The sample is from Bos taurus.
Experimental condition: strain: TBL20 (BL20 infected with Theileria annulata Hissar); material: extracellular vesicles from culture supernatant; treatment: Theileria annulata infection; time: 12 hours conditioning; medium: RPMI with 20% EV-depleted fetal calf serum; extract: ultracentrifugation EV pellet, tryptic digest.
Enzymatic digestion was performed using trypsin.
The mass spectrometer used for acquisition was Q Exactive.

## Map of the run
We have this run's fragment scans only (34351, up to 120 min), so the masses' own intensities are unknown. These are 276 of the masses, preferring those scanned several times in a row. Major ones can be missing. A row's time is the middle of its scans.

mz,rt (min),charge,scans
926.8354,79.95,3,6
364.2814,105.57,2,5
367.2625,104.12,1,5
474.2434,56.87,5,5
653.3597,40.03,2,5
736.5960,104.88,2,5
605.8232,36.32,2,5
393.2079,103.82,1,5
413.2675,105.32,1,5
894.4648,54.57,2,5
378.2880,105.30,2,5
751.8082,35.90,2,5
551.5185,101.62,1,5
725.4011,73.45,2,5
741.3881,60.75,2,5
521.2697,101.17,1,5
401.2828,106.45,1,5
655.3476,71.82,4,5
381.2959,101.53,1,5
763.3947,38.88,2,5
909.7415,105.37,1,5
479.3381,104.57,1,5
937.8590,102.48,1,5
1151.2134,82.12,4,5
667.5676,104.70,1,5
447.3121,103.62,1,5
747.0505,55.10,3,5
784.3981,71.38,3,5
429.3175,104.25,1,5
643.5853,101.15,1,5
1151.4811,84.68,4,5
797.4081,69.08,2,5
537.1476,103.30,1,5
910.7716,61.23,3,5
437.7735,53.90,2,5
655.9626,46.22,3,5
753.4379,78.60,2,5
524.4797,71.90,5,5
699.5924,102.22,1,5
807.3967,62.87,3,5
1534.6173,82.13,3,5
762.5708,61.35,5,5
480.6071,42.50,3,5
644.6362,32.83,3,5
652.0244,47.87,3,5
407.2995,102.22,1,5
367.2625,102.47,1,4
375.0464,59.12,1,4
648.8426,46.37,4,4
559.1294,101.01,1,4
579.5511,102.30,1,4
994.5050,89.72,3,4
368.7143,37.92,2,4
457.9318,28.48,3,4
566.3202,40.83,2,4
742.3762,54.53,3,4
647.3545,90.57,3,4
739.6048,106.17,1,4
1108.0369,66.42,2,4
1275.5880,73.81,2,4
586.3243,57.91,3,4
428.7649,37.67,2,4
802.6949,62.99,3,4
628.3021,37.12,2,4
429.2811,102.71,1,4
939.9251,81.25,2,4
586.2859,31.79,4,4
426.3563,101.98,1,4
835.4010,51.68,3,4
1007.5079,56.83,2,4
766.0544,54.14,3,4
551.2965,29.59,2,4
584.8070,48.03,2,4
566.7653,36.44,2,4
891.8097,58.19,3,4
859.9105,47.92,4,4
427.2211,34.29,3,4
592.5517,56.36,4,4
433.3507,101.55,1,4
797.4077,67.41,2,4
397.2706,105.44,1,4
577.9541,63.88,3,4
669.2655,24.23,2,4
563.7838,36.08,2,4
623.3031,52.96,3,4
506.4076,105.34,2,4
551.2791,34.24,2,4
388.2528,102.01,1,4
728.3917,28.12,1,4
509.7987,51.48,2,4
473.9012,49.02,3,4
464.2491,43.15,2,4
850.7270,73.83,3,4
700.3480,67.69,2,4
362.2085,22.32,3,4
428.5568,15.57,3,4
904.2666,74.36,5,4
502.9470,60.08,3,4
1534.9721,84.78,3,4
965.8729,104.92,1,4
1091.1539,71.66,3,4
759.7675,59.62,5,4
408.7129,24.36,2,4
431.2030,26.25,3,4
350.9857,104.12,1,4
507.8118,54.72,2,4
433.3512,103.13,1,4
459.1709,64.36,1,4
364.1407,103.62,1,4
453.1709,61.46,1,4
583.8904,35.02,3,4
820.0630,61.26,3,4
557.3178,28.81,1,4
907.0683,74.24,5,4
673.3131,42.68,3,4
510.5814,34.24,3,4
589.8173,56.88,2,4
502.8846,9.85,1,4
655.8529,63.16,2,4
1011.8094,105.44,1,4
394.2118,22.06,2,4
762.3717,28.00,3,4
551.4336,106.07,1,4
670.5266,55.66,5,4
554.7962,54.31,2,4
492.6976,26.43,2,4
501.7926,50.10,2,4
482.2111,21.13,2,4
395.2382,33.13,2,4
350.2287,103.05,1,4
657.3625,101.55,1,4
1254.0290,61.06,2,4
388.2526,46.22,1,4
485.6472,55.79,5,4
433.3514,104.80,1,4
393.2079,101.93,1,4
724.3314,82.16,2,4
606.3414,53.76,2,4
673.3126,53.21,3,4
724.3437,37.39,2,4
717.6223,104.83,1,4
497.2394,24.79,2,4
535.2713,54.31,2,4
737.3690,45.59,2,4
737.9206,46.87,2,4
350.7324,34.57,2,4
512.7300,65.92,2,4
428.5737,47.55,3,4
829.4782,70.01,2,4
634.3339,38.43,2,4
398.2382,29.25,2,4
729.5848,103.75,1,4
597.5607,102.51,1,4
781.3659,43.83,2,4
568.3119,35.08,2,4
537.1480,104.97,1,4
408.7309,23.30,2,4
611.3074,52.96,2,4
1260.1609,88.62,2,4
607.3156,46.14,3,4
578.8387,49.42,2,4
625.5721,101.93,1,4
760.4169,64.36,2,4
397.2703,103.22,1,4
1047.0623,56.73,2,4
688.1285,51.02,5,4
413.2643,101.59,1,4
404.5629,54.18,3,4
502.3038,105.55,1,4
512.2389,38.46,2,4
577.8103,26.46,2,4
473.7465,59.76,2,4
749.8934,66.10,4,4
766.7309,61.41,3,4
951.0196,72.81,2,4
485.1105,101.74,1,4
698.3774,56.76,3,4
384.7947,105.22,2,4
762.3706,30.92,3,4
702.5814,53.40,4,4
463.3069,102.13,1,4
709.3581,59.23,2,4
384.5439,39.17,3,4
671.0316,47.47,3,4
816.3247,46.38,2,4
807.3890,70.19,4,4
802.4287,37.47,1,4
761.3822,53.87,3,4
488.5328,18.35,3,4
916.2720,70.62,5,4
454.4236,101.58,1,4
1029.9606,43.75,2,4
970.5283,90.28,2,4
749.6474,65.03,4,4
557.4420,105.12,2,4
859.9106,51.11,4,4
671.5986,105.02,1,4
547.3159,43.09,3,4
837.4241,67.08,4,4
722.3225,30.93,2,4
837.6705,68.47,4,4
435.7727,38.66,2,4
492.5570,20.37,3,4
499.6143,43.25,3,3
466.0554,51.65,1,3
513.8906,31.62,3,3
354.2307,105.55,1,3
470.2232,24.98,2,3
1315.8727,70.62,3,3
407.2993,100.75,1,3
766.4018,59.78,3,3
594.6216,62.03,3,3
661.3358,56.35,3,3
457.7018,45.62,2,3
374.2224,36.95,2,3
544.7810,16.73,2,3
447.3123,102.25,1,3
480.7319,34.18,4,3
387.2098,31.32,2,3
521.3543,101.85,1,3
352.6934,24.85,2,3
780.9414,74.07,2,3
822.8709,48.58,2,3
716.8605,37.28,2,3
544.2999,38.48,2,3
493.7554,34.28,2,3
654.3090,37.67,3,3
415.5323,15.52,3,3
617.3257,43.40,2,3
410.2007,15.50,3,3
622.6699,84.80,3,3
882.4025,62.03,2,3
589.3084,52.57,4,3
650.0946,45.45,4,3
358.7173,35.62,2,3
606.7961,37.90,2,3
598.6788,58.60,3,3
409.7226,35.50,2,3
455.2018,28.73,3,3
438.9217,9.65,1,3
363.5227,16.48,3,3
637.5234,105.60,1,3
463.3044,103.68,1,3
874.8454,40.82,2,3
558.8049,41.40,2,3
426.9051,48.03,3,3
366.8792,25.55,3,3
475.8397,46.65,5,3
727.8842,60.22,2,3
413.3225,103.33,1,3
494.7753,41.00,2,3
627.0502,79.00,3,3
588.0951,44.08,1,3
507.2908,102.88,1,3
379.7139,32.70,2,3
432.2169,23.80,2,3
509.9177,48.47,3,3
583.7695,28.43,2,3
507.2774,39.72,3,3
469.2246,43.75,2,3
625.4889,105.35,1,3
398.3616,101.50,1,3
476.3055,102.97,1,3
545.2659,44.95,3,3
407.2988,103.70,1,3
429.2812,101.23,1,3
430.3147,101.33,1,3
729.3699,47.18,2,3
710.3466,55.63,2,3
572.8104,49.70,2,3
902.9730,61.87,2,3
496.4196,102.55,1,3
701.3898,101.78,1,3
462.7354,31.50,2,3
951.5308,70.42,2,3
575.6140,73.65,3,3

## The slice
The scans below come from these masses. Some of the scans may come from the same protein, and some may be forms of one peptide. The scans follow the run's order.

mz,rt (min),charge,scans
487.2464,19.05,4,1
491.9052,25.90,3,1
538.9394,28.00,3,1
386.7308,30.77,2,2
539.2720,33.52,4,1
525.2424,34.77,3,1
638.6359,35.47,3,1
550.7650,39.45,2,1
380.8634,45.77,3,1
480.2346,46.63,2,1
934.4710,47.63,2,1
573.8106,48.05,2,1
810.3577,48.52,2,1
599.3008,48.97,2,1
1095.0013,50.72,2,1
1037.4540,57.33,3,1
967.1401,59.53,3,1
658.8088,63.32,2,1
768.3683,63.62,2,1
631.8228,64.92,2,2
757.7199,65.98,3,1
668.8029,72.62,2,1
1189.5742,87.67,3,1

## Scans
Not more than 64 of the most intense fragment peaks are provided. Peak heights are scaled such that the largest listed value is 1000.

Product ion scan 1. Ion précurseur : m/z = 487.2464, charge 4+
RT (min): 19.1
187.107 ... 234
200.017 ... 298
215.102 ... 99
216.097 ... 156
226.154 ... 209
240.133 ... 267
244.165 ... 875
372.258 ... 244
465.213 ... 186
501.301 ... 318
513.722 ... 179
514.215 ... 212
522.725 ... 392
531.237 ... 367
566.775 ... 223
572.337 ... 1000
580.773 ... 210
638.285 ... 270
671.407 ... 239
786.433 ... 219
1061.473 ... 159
What it could be:
  KESKDEETNVDVAEKPK - probable, 90%
Source protein: Monocarboxylate transporter 1 (SLC16A1, Q3MHW6)
Fragment annotation:
572.337: y(5)
244.165: y(2)
522.725: b(9)-17^2
531.237: b(9)^2
501.301: y(4)
638.285: b(11)^2
240.133: b(2)-18
372.258: y(3)
671.407: y(6)
187.107: int. VD-28
786.433: y(7)
580.773: b(10)^2
226.154: y(2)-18
465.213: b(8)-18^2
1061.473: b(9)
216.097: int. TN
215.102: int. VD

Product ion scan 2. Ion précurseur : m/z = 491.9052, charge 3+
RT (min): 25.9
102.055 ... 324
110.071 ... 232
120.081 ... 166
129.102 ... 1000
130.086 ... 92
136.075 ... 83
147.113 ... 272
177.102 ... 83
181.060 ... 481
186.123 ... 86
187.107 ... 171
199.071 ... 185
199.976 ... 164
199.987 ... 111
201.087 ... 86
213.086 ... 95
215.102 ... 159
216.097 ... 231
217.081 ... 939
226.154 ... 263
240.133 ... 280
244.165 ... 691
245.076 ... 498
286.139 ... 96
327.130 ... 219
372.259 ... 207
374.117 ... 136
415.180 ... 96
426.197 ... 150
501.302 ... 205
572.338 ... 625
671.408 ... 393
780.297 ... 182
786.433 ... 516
Against scan 1, this peptide measures about 472.26 Da lighter. Shared peaks include scan 1's y(2), y(3), y(4), y(5), y(6) and y(7).
What it could be:
  DEETNVDVAEKPK - secure, 99%
Source protein: Monocarboxylate transporter 1 (SLC16A1, Q3MHW6)
Fragment annotation:
129.102: y(1)-18
217.081: a(2)
244.165: y(2)
572.338: y(5)
786.433: y(7)
245.076: b(2)
671.408: y(6)
102.055: imm E
147.113: y(1)
226.154: y(2)-18
216.097: int. TN
372.259: y(3)
501.302: y(4)
187.107: int. VD-28
215.102: int. VD
374.117: b(3)
286.139: int. DVA
415.180: int. DVAE
130.086: y(1)-17
201.087: int. AE

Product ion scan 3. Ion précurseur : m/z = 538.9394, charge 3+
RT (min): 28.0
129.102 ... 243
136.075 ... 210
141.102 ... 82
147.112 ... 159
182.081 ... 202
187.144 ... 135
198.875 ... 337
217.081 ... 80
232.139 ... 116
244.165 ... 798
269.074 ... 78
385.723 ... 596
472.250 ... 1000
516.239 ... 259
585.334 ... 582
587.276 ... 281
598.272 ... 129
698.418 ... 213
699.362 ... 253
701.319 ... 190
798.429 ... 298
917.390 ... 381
What it could be:
  [Carbamidomethyl]-KGASDANTDLIGGNPK - favoured, 70%
Source protein: Monocarboxylate transporter 1 (SLC16A1, Q3MHW6), if the peptide is right
Fragment annotation:
472.250: y(5)
244.165: y(2)
585.334: y(6)
917.390: b(9)
587.276: b(6)
516.239: b(5)
129.102: y(1)-18
698.418: y(7)
701.319: b(7)
147.112: y(1)
217.081: int. TD

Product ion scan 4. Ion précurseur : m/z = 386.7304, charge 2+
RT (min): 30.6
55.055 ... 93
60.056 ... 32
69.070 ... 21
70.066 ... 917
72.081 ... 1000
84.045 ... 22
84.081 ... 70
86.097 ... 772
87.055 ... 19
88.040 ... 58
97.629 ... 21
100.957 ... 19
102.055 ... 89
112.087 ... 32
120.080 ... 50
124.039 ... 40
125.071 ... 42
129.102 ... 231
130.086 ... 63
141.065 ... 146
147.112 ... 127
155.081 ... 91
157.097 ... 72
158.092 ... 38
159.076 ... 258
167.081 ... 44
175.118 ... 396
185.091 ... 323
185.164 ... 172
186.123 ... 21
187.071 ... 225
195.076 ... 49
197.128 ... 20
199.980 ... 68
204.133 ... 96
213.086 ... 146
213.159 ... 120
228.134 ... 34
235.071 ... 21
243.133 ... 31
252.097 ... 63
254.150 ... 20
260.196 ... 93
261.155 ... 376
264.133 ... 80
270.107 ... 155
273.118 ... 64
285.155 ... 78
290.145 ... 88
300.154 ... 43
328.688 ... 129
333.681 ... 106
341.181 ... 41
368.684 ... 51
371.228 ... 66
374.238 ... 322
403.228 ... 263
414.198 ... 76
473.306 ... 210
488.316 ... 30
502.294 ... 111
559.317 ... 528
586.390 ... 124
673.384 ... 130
What it could be:
  GEIVIGGK - secure, 99%
Source protein: long-chain-fatty-acid--CoA ligase (ACSL4, F1MBW3)
Fragment annotation:
72.081: imm V
86.097: imm L/I
261.155: y(3)
374.238: y(4)
159.076: a(2)
129.102: y(1)-18
187.071: b(2)
473.306: y(5)
147.112: y(1)
586.390: y(6)
204.133: y(2)
102.055: imm E
84.081: imm K-17
130.086: y(1)-17
300.154: b(3)
228.134: int. IGG
84.045: imm E-18
186.123: y(2)-18
Probably mixed in: DPGVLDR [z=2] - y(1) 175.118, b(2) 213.086, b(3) 270.107, y(2) 290.145, y(3) 403.228, y(4) 502.294, y(5) 559.317

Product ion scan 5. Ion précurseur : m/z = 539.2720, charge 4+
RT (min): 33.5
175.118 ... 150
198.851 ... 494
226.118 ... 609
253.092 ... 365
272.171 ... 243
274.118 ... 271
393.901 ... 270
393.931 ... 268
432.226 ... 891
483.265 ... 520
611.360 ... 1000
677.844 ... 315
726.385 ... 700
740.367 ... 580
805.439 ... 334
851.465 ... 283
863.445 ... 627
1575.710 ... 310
What it could be:
  LKDWQEGGYTIHDKPNPR - probable, 90%
Source protein: long-chain-fatty-acid--CoA ligase (ACSL4, F1MBW3)
Fragment annotation:
611.360: y(5)
432.226: y(7)^2
726.385: y(6)
863.445: y(7)
483.265: y(4)
253.092: int. HD
677.844: y(12)^2
272.171: y(2)
175.118: y(1)

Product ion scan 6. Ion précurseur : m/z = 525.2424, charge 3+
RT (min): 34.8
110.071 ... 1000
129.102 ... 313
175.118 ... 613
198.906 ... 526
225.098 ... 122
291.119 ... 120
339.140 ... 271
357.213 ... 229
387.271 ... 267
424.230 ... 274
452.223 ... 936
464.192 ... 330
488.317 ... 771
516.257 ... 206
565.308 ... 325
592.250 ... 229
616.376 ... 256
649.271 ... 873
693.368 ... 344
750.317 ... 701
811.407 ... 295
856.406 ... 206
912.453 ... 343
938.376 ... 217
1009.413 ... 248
What it could be:
  HSNLIAGMTGQC[Carbamidomethyl]ER - secure, 99%
Source protein: long-chain-fatty-acid--CoA ligase (ACSL4, F1MBW3)
Fragment annotation:
110.071: imm H
452.223: b(4)
649.271: y(5)
750.317: y(6)
175.118: y(1)
693.368: b(7)
464.192: y(3)
565.308: b(5)
424.230: a(4)
339.140: b(3)
1009.413: y(9)
592.250: y(4)
938.376: y(8)
225.098: b(2)

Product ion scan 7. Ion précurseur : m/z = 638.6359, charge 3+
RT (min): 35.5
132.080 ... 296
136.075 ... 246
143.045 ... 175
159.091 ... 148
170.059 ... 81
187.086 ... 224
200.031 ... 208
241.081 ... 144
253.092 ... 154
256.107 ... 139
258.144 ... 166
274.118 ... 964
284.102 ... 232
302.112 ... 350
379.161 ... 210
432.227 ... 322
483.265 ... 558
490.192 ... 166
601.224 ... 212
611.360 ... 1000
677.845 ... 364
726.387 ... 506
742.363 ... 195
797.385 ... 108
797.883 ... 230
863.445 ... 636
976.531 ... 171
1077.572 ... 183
What it could be:
  DWQEGGYTIHDKPNPR at M+1 - secure, 99%
Source protein: long-chain-fatty-acid--CoA ligase (ACSL4, F1MBW3)
Fragment annotation:
611.360: y(5)
274.118: a(2)
863.445: y(7)
483.265: y(4)
726.387: y(6)
677.845: y(12)^2
302.112: b(2)
432.227: y(7)^2
136.075: imm Y
284.102: b(2)-18
797.883: y(14)-17^2
379.161: int. GGYT
742.363: y(13)^2
1077.572: y(9)
976.531: y(8)
253.092: int. HD
159.091: imm W
797.385: y(14)-18^2

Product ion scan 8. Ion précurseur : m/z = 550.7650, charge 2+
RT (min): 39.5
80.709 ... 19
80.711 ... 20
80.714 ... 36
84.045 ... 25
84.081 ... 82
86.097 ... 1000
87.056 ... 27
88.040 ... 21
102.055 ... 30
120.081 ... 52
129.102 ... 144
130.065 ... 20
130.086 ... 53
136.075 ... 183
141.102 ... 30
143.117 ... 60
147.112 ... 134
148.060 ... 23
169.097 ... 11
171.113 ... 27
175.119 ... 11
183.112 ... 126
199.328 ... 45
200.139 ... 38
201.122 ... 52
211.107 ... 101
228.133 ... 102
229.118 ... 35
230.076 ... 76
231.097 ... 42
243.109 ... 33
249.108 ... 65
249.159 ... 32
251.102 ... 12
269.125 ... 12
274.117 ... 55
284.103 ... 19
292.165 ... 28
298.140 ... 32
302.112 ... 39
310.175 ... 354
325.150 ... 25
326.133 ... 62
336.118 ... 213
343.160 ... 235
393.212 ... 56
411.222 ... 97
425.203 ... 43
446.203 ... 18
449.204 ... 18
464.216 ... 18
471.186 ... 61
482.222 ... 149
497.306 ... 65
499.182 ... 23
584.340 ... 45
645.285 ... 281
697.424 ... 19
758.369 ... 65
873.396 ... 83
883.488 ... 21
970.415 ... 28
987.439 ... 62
What it could be:
  LNDIYGDYK - secure, 99%
Source protein: Monocarboxylate transporter 1 (SLC16A1, Q3MHW6)
Fragment annotation:
86.097: imm L/I
310.175: y(2)
645.285: y(5)
343.160: b(3)
336.118: int. YGD
136.075: imm Y
482.222: y(4)
129.102: y(1)-18
147.112: y(1)
228.133: b(2)
211.107: b(2)-17
873.396: y(7)
84.081: imm K-17
230.076: int. ND
758.369: y(6)
987.439: y(8)
326.133: b(3)-17
130.086: y(1)-17
201.122: int. DI-28
425.203: y(3)
200.139: a(2)
229.118: int. DI
292.165: y(2)-18
970.415: y(8)-17
87.056: imm N
325.150: b(3)-18
499.182: int. YGDY
88.040: imm D
464.216: y(4)-18
449.204: int. DIYG

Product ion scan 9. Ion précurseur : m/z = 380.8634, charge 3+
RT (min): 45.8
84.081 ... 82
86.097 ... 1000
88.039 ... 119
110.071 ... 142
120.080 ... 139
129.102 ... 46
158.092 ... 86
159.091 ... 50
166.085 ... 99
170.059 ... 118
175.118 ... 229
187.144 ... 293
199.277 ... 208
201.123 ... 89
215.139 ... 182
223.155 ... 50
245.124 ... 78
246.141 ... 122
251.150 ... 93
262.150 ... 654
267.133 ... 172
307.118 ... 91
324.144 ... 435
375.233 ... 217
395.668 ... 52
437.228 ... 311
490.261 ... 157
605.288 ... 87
What it could be:
  WHLVDDLSR - secure, 99%
Source protein: Transmembrane channel-like protein (TMC8, E1BA71)
Fragment annotation:
86.097: imm L/I
262.150: y(2)
324.144: b(2)
437.228: b(3)
175.118: y(1)
375.233: y(3)
490.261: y(4)
110.071: imm H
88.039: imm D
251.150: int. HL
201.123: int. LS
605.288: y(5)
158.092: y(1)-17
245.124: y(2)-17
159.091: imm W
223.155: int. HL-28

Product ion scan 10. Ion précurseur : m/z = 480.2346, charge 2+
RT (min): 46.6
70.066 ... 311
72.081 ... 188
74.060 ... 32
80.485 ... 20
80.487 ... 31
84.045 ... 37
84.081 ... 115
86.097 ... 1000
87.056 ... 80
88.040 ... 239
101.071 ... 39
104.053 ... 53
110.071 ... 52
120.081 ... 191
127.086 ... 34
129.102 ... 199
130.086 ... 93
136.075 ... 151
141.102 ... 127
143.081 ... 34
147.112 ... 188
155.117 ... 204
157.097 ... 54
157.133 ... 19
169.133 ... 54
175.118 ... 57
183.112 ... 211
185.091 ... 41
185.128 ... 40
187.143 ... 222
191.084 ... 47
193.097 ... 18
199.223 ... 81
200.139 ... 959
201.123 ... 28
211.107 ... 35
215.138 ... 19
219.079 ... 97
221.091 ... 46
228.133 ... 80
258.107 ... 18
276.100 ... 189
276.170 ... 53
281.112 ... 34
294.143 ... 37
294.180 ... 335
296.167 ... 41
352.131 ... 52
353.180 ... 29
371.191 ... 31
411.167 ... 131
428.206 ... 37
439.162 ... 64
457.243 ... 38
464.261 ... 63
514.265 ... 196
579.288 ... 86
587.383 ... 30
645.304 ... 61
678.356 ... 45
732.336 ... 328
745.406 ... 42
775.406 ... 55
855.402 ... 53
What it could be:
  NISMGYFK - secure, 99%
Source protein: long-chain-fatty-acid--CoA ligase (ACSL4, F1MBW3)
Fragment annotation:
86.097: imm L/I
200.139: a(2)
294.180: y(2)
732.336: y(6)
183.112: int. IS-18
129.102: y(1)-18
514.265: y(4)
120.081: imm F
276.100: int. SMG
147.112: y(1)
136.075: imm Y
84.081: imm K-17
219.079: int. SM
130.086: y(1)-17
87.056: a(1)
228.133: b(2)
439.162: int. SMGY
645.304: y(5)
104.053: imm M
276.170: y(2)-18
352.131: int. MGY
191.084: int. SM-28
221.091: int. GY
457.243: y(3)
211.107: b(2)-17
201.123: int. IS
193.097: int. GY-28

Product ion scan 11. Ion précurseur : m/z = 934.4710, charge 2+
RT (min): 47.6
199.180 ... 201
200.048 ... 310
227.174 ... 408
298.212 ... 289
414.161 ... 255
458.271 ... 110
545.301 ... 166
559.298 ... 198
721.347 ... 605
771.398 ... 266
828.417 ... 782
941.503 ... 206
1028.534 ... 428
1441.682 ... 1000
What it could be:
  LLAEPGSGDSLGPESPVSR - secure, 99%
Source protein: Transmembrane channel-like protein (TMC8, E1BA71)
Fragment annotation:
1441.682: y(15)
828.417: y(8)
721.347: y(15)^2
1028.534: y(10)
227.174: b(2)
298.212: b(3)
771.398: y(7)
414.161: int. PGSGD
941.503: y(9)
199.180: a(2)
545.301: y(5)
458.271: y(4)

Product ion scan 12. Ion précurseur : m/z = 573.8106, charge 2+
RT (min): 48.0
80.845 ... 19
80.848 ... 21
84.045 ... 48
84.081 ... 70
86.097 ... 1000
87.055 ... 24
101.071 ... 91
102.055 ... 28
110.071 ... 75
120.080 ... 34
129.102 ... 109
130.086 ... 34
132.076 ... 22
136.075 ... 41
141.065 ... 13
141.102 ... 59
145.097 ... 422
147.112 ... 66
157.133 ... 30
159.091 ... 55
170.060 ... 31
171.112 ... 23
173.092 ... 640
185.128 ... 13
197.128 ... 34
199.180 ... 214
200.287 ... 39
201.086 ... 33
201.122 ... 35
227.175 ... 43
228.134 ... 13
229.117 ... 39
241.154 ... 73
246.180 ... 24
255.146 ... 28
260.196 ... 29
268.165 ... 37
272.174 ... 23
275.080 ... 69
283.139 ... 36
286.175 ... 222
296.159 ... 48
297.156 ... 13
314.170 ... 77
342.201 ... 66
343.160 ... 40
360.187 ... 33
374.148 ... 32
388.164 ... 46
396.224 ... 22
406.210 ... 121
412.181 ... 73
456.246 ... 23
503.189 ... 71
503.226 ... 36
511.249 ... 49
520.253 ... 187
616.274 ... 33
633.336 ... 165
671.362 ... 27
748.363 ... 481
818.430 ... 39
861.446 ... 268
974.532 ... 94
What it could be:
  TALIDINC[Carbamidomethyl]VK - secure, 99%
Source protein: long-chain-fatty-acid--CoA ligase (ACSL4, F1MBW3)
Fragment annotation:
86.097: imm L/I
173.092: b(2)
748.363: y(6)
145.097: a(2)
861.446: y(7)
286.175: b(3)
199.180: int. LI-28
520.253: y(4)
633.336: y(5)
406.210: y(3)
129.102: y(1)-18
974.532: y(8)
503.189: int. DINC[Carbamidomethyl]
84.081: imm K-17
275.080: int. NC[Carbamidomethyl]
342.201: int. LID
147.112: y(1)
388.164: int. INC[Carbamidomethyl]
227.175: int. LI
343.160: int. DIN
229.117: int. ID
268.165: b(3)-18
503.226: y(4)-17
201.122: int. ID-28
130.086: y(1)-17
374.148: int. NC[Carbamidomethyl]V
157.133: int. AL-28
246.180: y(2)
87.055: imm N
456.246: int. IDIN
228.134: int. IN
185.128: int. AL

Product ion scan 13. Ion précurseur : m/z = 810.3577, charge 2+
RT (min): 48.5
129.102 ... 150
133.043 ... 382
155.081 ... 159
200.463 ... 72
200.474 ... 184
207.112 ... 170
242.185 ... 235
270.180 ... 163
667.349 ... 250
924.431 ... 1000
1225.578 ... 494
What it could be:
  SFC[Carbamidomethyl]PGFPC[Carbamidomethyl]PGSPGPR - uncertain, 60%
Source protein: Transmembrane channel-like protein (TMC8, E1BA71), if the peptide is right
Fragment annotation:
924.431: y(9)
1225.578: y(12)
133.043: imm C(cam)
667.349: y(7)
207.112: a(2)
155.081: int. PG

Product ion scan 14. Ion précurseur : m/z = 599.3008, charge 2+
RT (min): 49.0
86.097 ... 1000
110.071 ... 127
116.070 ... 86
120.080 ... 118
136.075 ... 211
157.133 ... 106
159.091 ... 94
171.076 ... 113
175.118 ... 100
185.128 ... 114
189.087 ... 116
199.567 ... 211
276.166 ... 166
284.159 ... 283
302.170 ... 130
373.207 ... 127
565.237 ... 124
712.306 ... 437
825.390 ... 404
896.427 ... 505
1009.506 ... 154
What it could be:
  STIAIFC[Carbamidomethyl]ETR - secure, 99%
Source protein: long-chain-fatty-acid--CoA ligase (ACSL4, F1MBW3)
Fragment annotation:
86.097: imm L/I
896.427: y(7)
712.306: y(5)
825.390: y(6)
284.159: b(3)-18
276.166: y(2)
1009.506: y(8)
302.170: b(3)
373.207: b(4)
565.237: y(4)
120.080: imm F
189.087: b(2)
185.128: int. IA
171.076: b(2)-18
157.133: int. IA-28
175.118: y(1)

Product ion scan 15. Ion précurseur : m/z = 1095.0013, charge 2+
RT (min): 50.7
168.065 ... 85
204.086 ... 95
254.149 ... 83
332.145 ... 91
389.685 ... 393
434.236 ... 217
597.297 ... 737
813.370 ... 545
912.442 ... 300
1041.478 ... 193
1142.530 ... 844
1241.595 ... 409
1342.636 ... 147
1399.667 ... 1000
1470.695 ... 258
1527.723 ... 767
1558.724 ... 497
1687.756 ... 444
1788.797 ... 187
What it could be:
  GLTETC[Carbamidomethyl]GAGTVTEVTDYTTGR - secure, 99%
Source protein: long-chain-fatty-acid--CoA ligase (ACSL4, F1MBW3)
Fragment annotation:
1399.667: y(13)
1142.530: y(10)
1527.723: y(15)
597.297: y(5)
813.370: y(7)
1687.756: y(16)
1241.595: y(11)
912.442: y(8)
1470.695: y(14)
434.236: y(4)
1041.478: y(9)
1788.797: y(17)
1342.636: y(12)
332.145: int. TET
254.149: b(3)-18

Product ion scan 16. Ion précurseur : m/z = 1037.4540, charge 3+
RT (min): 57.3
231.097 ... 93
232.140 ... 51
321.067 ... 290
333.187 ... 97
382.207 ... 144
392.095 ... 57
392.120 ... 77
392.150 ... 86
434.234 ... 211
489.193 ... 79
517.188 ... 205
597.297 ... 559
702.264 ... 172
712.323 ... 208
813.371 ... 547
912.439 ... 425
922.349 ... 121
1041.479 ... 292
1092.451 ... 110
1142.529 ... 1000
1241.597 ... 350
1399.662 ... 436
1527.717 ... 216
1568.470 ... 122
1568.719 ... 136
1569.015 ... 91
Relative to scan 15, the neutral mass is about 921.35 Da heavier. Recurring here: scan 15's y(5), y(7), y(8), y(9), y(10), y(11), y(13) and y(15).
What it could be:
  C[Carbamidomethyl]C[Carbamidomethyl]PVGQGYGLTETC[Carbamidomethyl]GAGTVTEVTDYTTGR - secure, 99%
Source protein: long-chain-fatty-acid--CoA ligase (ACSL4, F1MBW3)
Fragment annotation:
1142.529: y(10)
597.297: y(5)
813.371: y(7)
1399.662: y(13)
912.439: y(8)
1241.597: y(11)
1041.479: y(9)
321.067: b(2)
1527.717: y(15)
434.234: y(4)
712.323: y(6)
517.188: b(4)
702.264: b(6)
382.207: int. PVGQ
922.349: b(8)
1092.451: b(10)
333.187: y(3)
231.097: int. TE
489.193: a(4)
232.140: y(2)

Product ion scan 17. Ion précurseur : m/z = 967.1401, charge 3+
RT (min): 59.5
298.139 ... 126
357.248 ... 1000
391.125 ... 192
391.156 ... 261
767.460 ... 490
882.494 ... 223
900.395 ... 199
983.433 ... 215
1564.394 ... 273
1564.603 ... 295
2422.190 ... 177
What it could be:
  INWHYADTITQSNDSSAIDPEAIPIK - uncertain, 60%
Source protein: Polyamine-transporting ATPase 13A3 (ATP13A3, E1BG26), if the peptide is right
Fragment annotation:
357.248: y(3)
767.460: y(7)
882.494: y(8)
983.433: b(8)-18
900.395: b(7)
298.139: int. PEA

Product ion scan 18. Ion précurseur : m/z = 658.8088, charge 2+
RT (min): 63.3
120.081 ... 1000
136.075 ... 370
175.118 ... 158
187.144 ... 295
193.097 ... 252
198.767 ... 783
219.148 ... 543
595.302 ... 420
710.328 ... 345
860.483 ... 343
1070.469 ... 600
What it could be:
  VFSSWDFC[Carbamidomethyl]IR - probable, 85%
Source protein: Transmembrane channel-like protein (TMC8, E1BA71)
Fragment annotation:
120.081: imm F
1070.469: y(8)
219.148: a(2)
595.302: y(4)
710.328: y(5)
175.118: y(1)

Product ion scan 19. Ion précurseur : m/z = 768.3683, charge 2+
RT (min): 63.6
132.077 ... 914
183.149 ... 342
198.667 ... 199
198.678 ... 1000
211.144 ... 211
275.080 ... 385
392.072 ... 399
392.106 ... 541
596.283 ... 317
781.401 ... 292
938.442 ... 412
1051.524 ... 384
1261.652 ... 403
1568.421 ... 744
What it could be:
  NC[Carbamidomethyl]PLIDNIC[Carbamidomethyl]AFAK - probable, 90%
Source protein: long-chain-fatty-acid--CoA ligase (ACSL4, F1MBW3)
Fragment annotation:
938.442: y(8)
1261.652: y(11)
275.080: b(2)
1051.524: y(9)
596.283: y(5)

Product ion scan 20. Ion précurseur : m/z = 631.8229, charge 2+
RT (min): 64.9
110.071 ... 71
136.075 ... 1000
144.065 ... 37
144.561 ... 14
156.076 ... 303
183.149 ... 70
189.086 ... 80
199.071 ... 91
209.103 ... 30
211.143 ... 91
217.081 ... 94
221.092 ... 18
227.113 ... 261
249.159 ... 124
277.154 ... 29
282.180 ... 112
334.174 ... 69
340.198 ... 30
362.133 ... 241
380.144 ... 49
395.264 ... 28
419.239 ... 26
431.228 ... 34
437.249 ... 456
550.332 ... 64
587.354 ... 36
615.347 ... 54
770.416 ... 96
What it could be:
  DTYIGYLPLAH - secure, 99%
Source protein: long-chain-fatty-acid--CoA ligase (ACSL4, F1MBW3)
Fragment annotation:
136.075: imm Y
437.249: y(4)
156.076: y(1)
227.113: y(2)
362.133: b(3)-18
249.159: int. YI-28
282.180: int. PLA
770.416: y(7)
217.081: b(2)
211.143: int. LP
199.071: b(2)-18
189.086: a(2)
110.071: imm H
183.149: int. LP-28
334.174: int. YIG
550.332: y(5)
380.144: b(3)
431.228: int. GYLP
340.198: y(3)
209.103: y(2)-18
277.154: int. YI
395.264: int. LPLA
419.239: y(4)-18
221.092: int. GY

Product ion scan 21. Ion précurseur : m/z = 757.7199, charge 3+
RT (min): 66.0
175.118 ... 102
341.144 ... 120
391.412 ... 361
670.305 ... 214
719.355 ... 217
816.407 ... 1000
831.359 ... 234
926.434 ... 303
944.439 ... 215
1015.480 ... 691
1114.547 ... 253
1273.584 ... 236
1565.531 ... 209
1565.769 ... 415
What it could be:
  [Carbamidomethyl]-SVTHFDSLAVIDIPGADTLDK - outside chance, 25%
  SVTH[Carbamidomethyl]FDSLAVIDIPGADTLDK - outside chance, 10%
Source protein: long-chain-fatty-acid--CoA ligase (ACSL4, F1MBW3), if the peptide is right
Fragment annotation (first sequence):
816.407: y(8)
1015.480: b(9)
926.434: b(8)-18
1114.547: b(10)
831.359: b(7)
719.355: y(7)
944.439: b(8)
341.144: int. PGAD

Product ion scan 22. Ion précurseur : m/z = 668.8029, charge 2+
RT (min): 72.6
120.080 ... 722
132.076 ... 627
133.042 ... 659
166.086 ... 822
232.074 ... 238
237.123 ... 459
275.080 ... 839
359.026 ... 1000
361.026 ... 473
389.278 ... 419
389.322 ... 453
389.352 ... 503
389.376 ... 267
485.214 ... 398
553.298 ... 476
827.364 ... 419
What it could be:
  NC[Carbamidomethyl]PLIDNIC[Carbamidomethyl]AF - secure, 99%
Source protein: long-chain-fatty-acid--CoA ligase (ACSL4, F1MBW3)
Fragment annotation:
275.080: b(2)
166.086: y(1)
120.080: imm F
133.042: imm C(cam)
553.298: int. PLIDN
237.123: y(2)
827.364: b(7)
485.214: b(4)
232.074: int. C[Carbamidomethyl]A

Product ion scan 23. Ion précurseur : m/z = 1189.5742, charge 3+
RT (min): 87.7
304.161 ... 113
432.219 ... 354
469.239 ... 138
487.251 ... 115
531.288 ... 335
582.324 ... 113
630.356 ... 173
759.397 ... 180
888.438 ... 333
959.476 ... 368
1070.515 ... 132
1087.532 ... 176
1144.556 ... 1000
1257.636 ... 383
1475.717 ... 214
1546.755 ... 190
What it could be:
  ASGATVLSTLANLEGEETFEASMLGQAEEVVQER - probable, 90%
Source protein: T-complex protein 1 subunit alpha (TCP1, Q32L40)
Fragment annotation:
1144.556: y(10)
1257.636: y(11)
959.476: y(8)
432.219: y(3)
531.288: y(4)
888.438: y(7)
1475.717: y(13)
1546.755: y(14)
759.397: y(6)
1087.532: y(9)
630.356: y(5)
469.239: b(6)-18
1070.515: y(9)-17
487.251: b(6)
304.161: y(2)
582.324: b(7)-18

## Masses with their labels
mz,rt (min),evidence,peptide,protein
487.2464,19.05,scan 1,KESKDEETNVDVAEKPK,SLC16A1
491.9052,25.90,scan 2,DEETNVDVAEKPK,SLC16A1
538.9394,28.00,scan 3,[Carbamidomethyl]-KGASDANTDLIGGNPK (uncertain),"SLC16A1, if the peptide is right"
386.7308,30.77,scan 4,GEIVIGGK,ACSL4
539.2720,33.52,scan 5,LKDWQEGGYTIHDKPNPR,ACSL4
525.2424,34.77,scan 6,HSNLIAGMTGQC[Carbamidomethyl]ER,ACSL4
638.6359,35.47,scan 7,DWQEGGYTIHDKPNPR at M+1,ACSL4
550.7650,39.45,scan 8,LNDIYGDYK,SLC16A1
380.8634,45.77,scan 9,WHLVDDLSR,TMC8
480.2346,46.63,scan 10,NISMGYFK,ACSL4
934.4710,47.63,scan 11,LLAEPGSGDSLGPESPVSR,TMC8
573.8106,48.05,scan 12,TALIDINC[Carbamidomethyl]VK,ACSL4
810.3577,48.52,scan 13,SFC[Carbamidomethyl]PGFPC[Carbamidomethyl]PGSPGPR (uncertain),"TMC8, if the peptide is right"
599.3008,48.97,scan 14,STIAIFC[Carbamidomethyl]ETR,ACSL4
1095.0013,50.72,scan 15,GLTETC[Carbamidomethyl]GAGTVTEVTDYTTGR,ACSL4
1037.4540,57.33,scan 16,C[Carbamidomethyl]C[Carbamidomethyl]PVGQGYGLTETC[Carbamidomethyl]GAGTVTEVTDYTTGR,ACSL4
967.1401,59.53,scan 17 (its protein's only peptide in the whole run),INWHYADTITQSNDSSAIDPEAIPIK (uncertain),"ATP13A3, if the peptide is right (rests on one peptide)"
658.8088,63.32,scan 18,VFSSWDFC[Carbamidomethyl]IR,TMC8
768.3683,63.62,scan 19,NC[Carbamidomethyl]PLIDNIC[Carbamidomethyl]AFAK,ACSL4
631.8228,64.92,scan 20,DTYIGYLPLAH,ACSL4
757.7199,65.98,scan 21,[Carbamidomethyl]-SVTHFDSLAVIDIPGADTLDK (only a guess),"ACSL4, if the peptide is right"
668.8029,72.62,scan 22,NC[Carbamidomethyl]PLIDNIC[Carbamidomethyl]AF,ACSL4
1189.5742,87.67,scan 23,ASGATVLSTLANLEGEETFEASMLGQAEEVVQER,TCP1

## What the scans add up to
- Scans 1, 2 and 8: 3 peptides of Monocarboxylate transporter 1 (SLC16A1, Q3MHW6). These scans cover residues 412-420 and 460-476 of its 501 residues. Scan 3 may belong here too.
- Scans 4, 5, 6, 7, 10, 12, 14, 15, 16, 19, 20 and 22: 12 peptides of long-chain-fatty-acid--CoA ligase (ACSL4, F1MBW3). These scans cover residues 153-162, 216-225, 294-307, 315-325, 461-489, 501-534 and 596-608 of its 713 residues. Scan 21 may belong here too.
- Scans 9, 11 and 18: 3 peptides of Transmembrane channel-like protein (TMC8, E1BA71). These scans cover residues 248-257 and 642-669 of its 721 residues. Scan 13 may belong here too.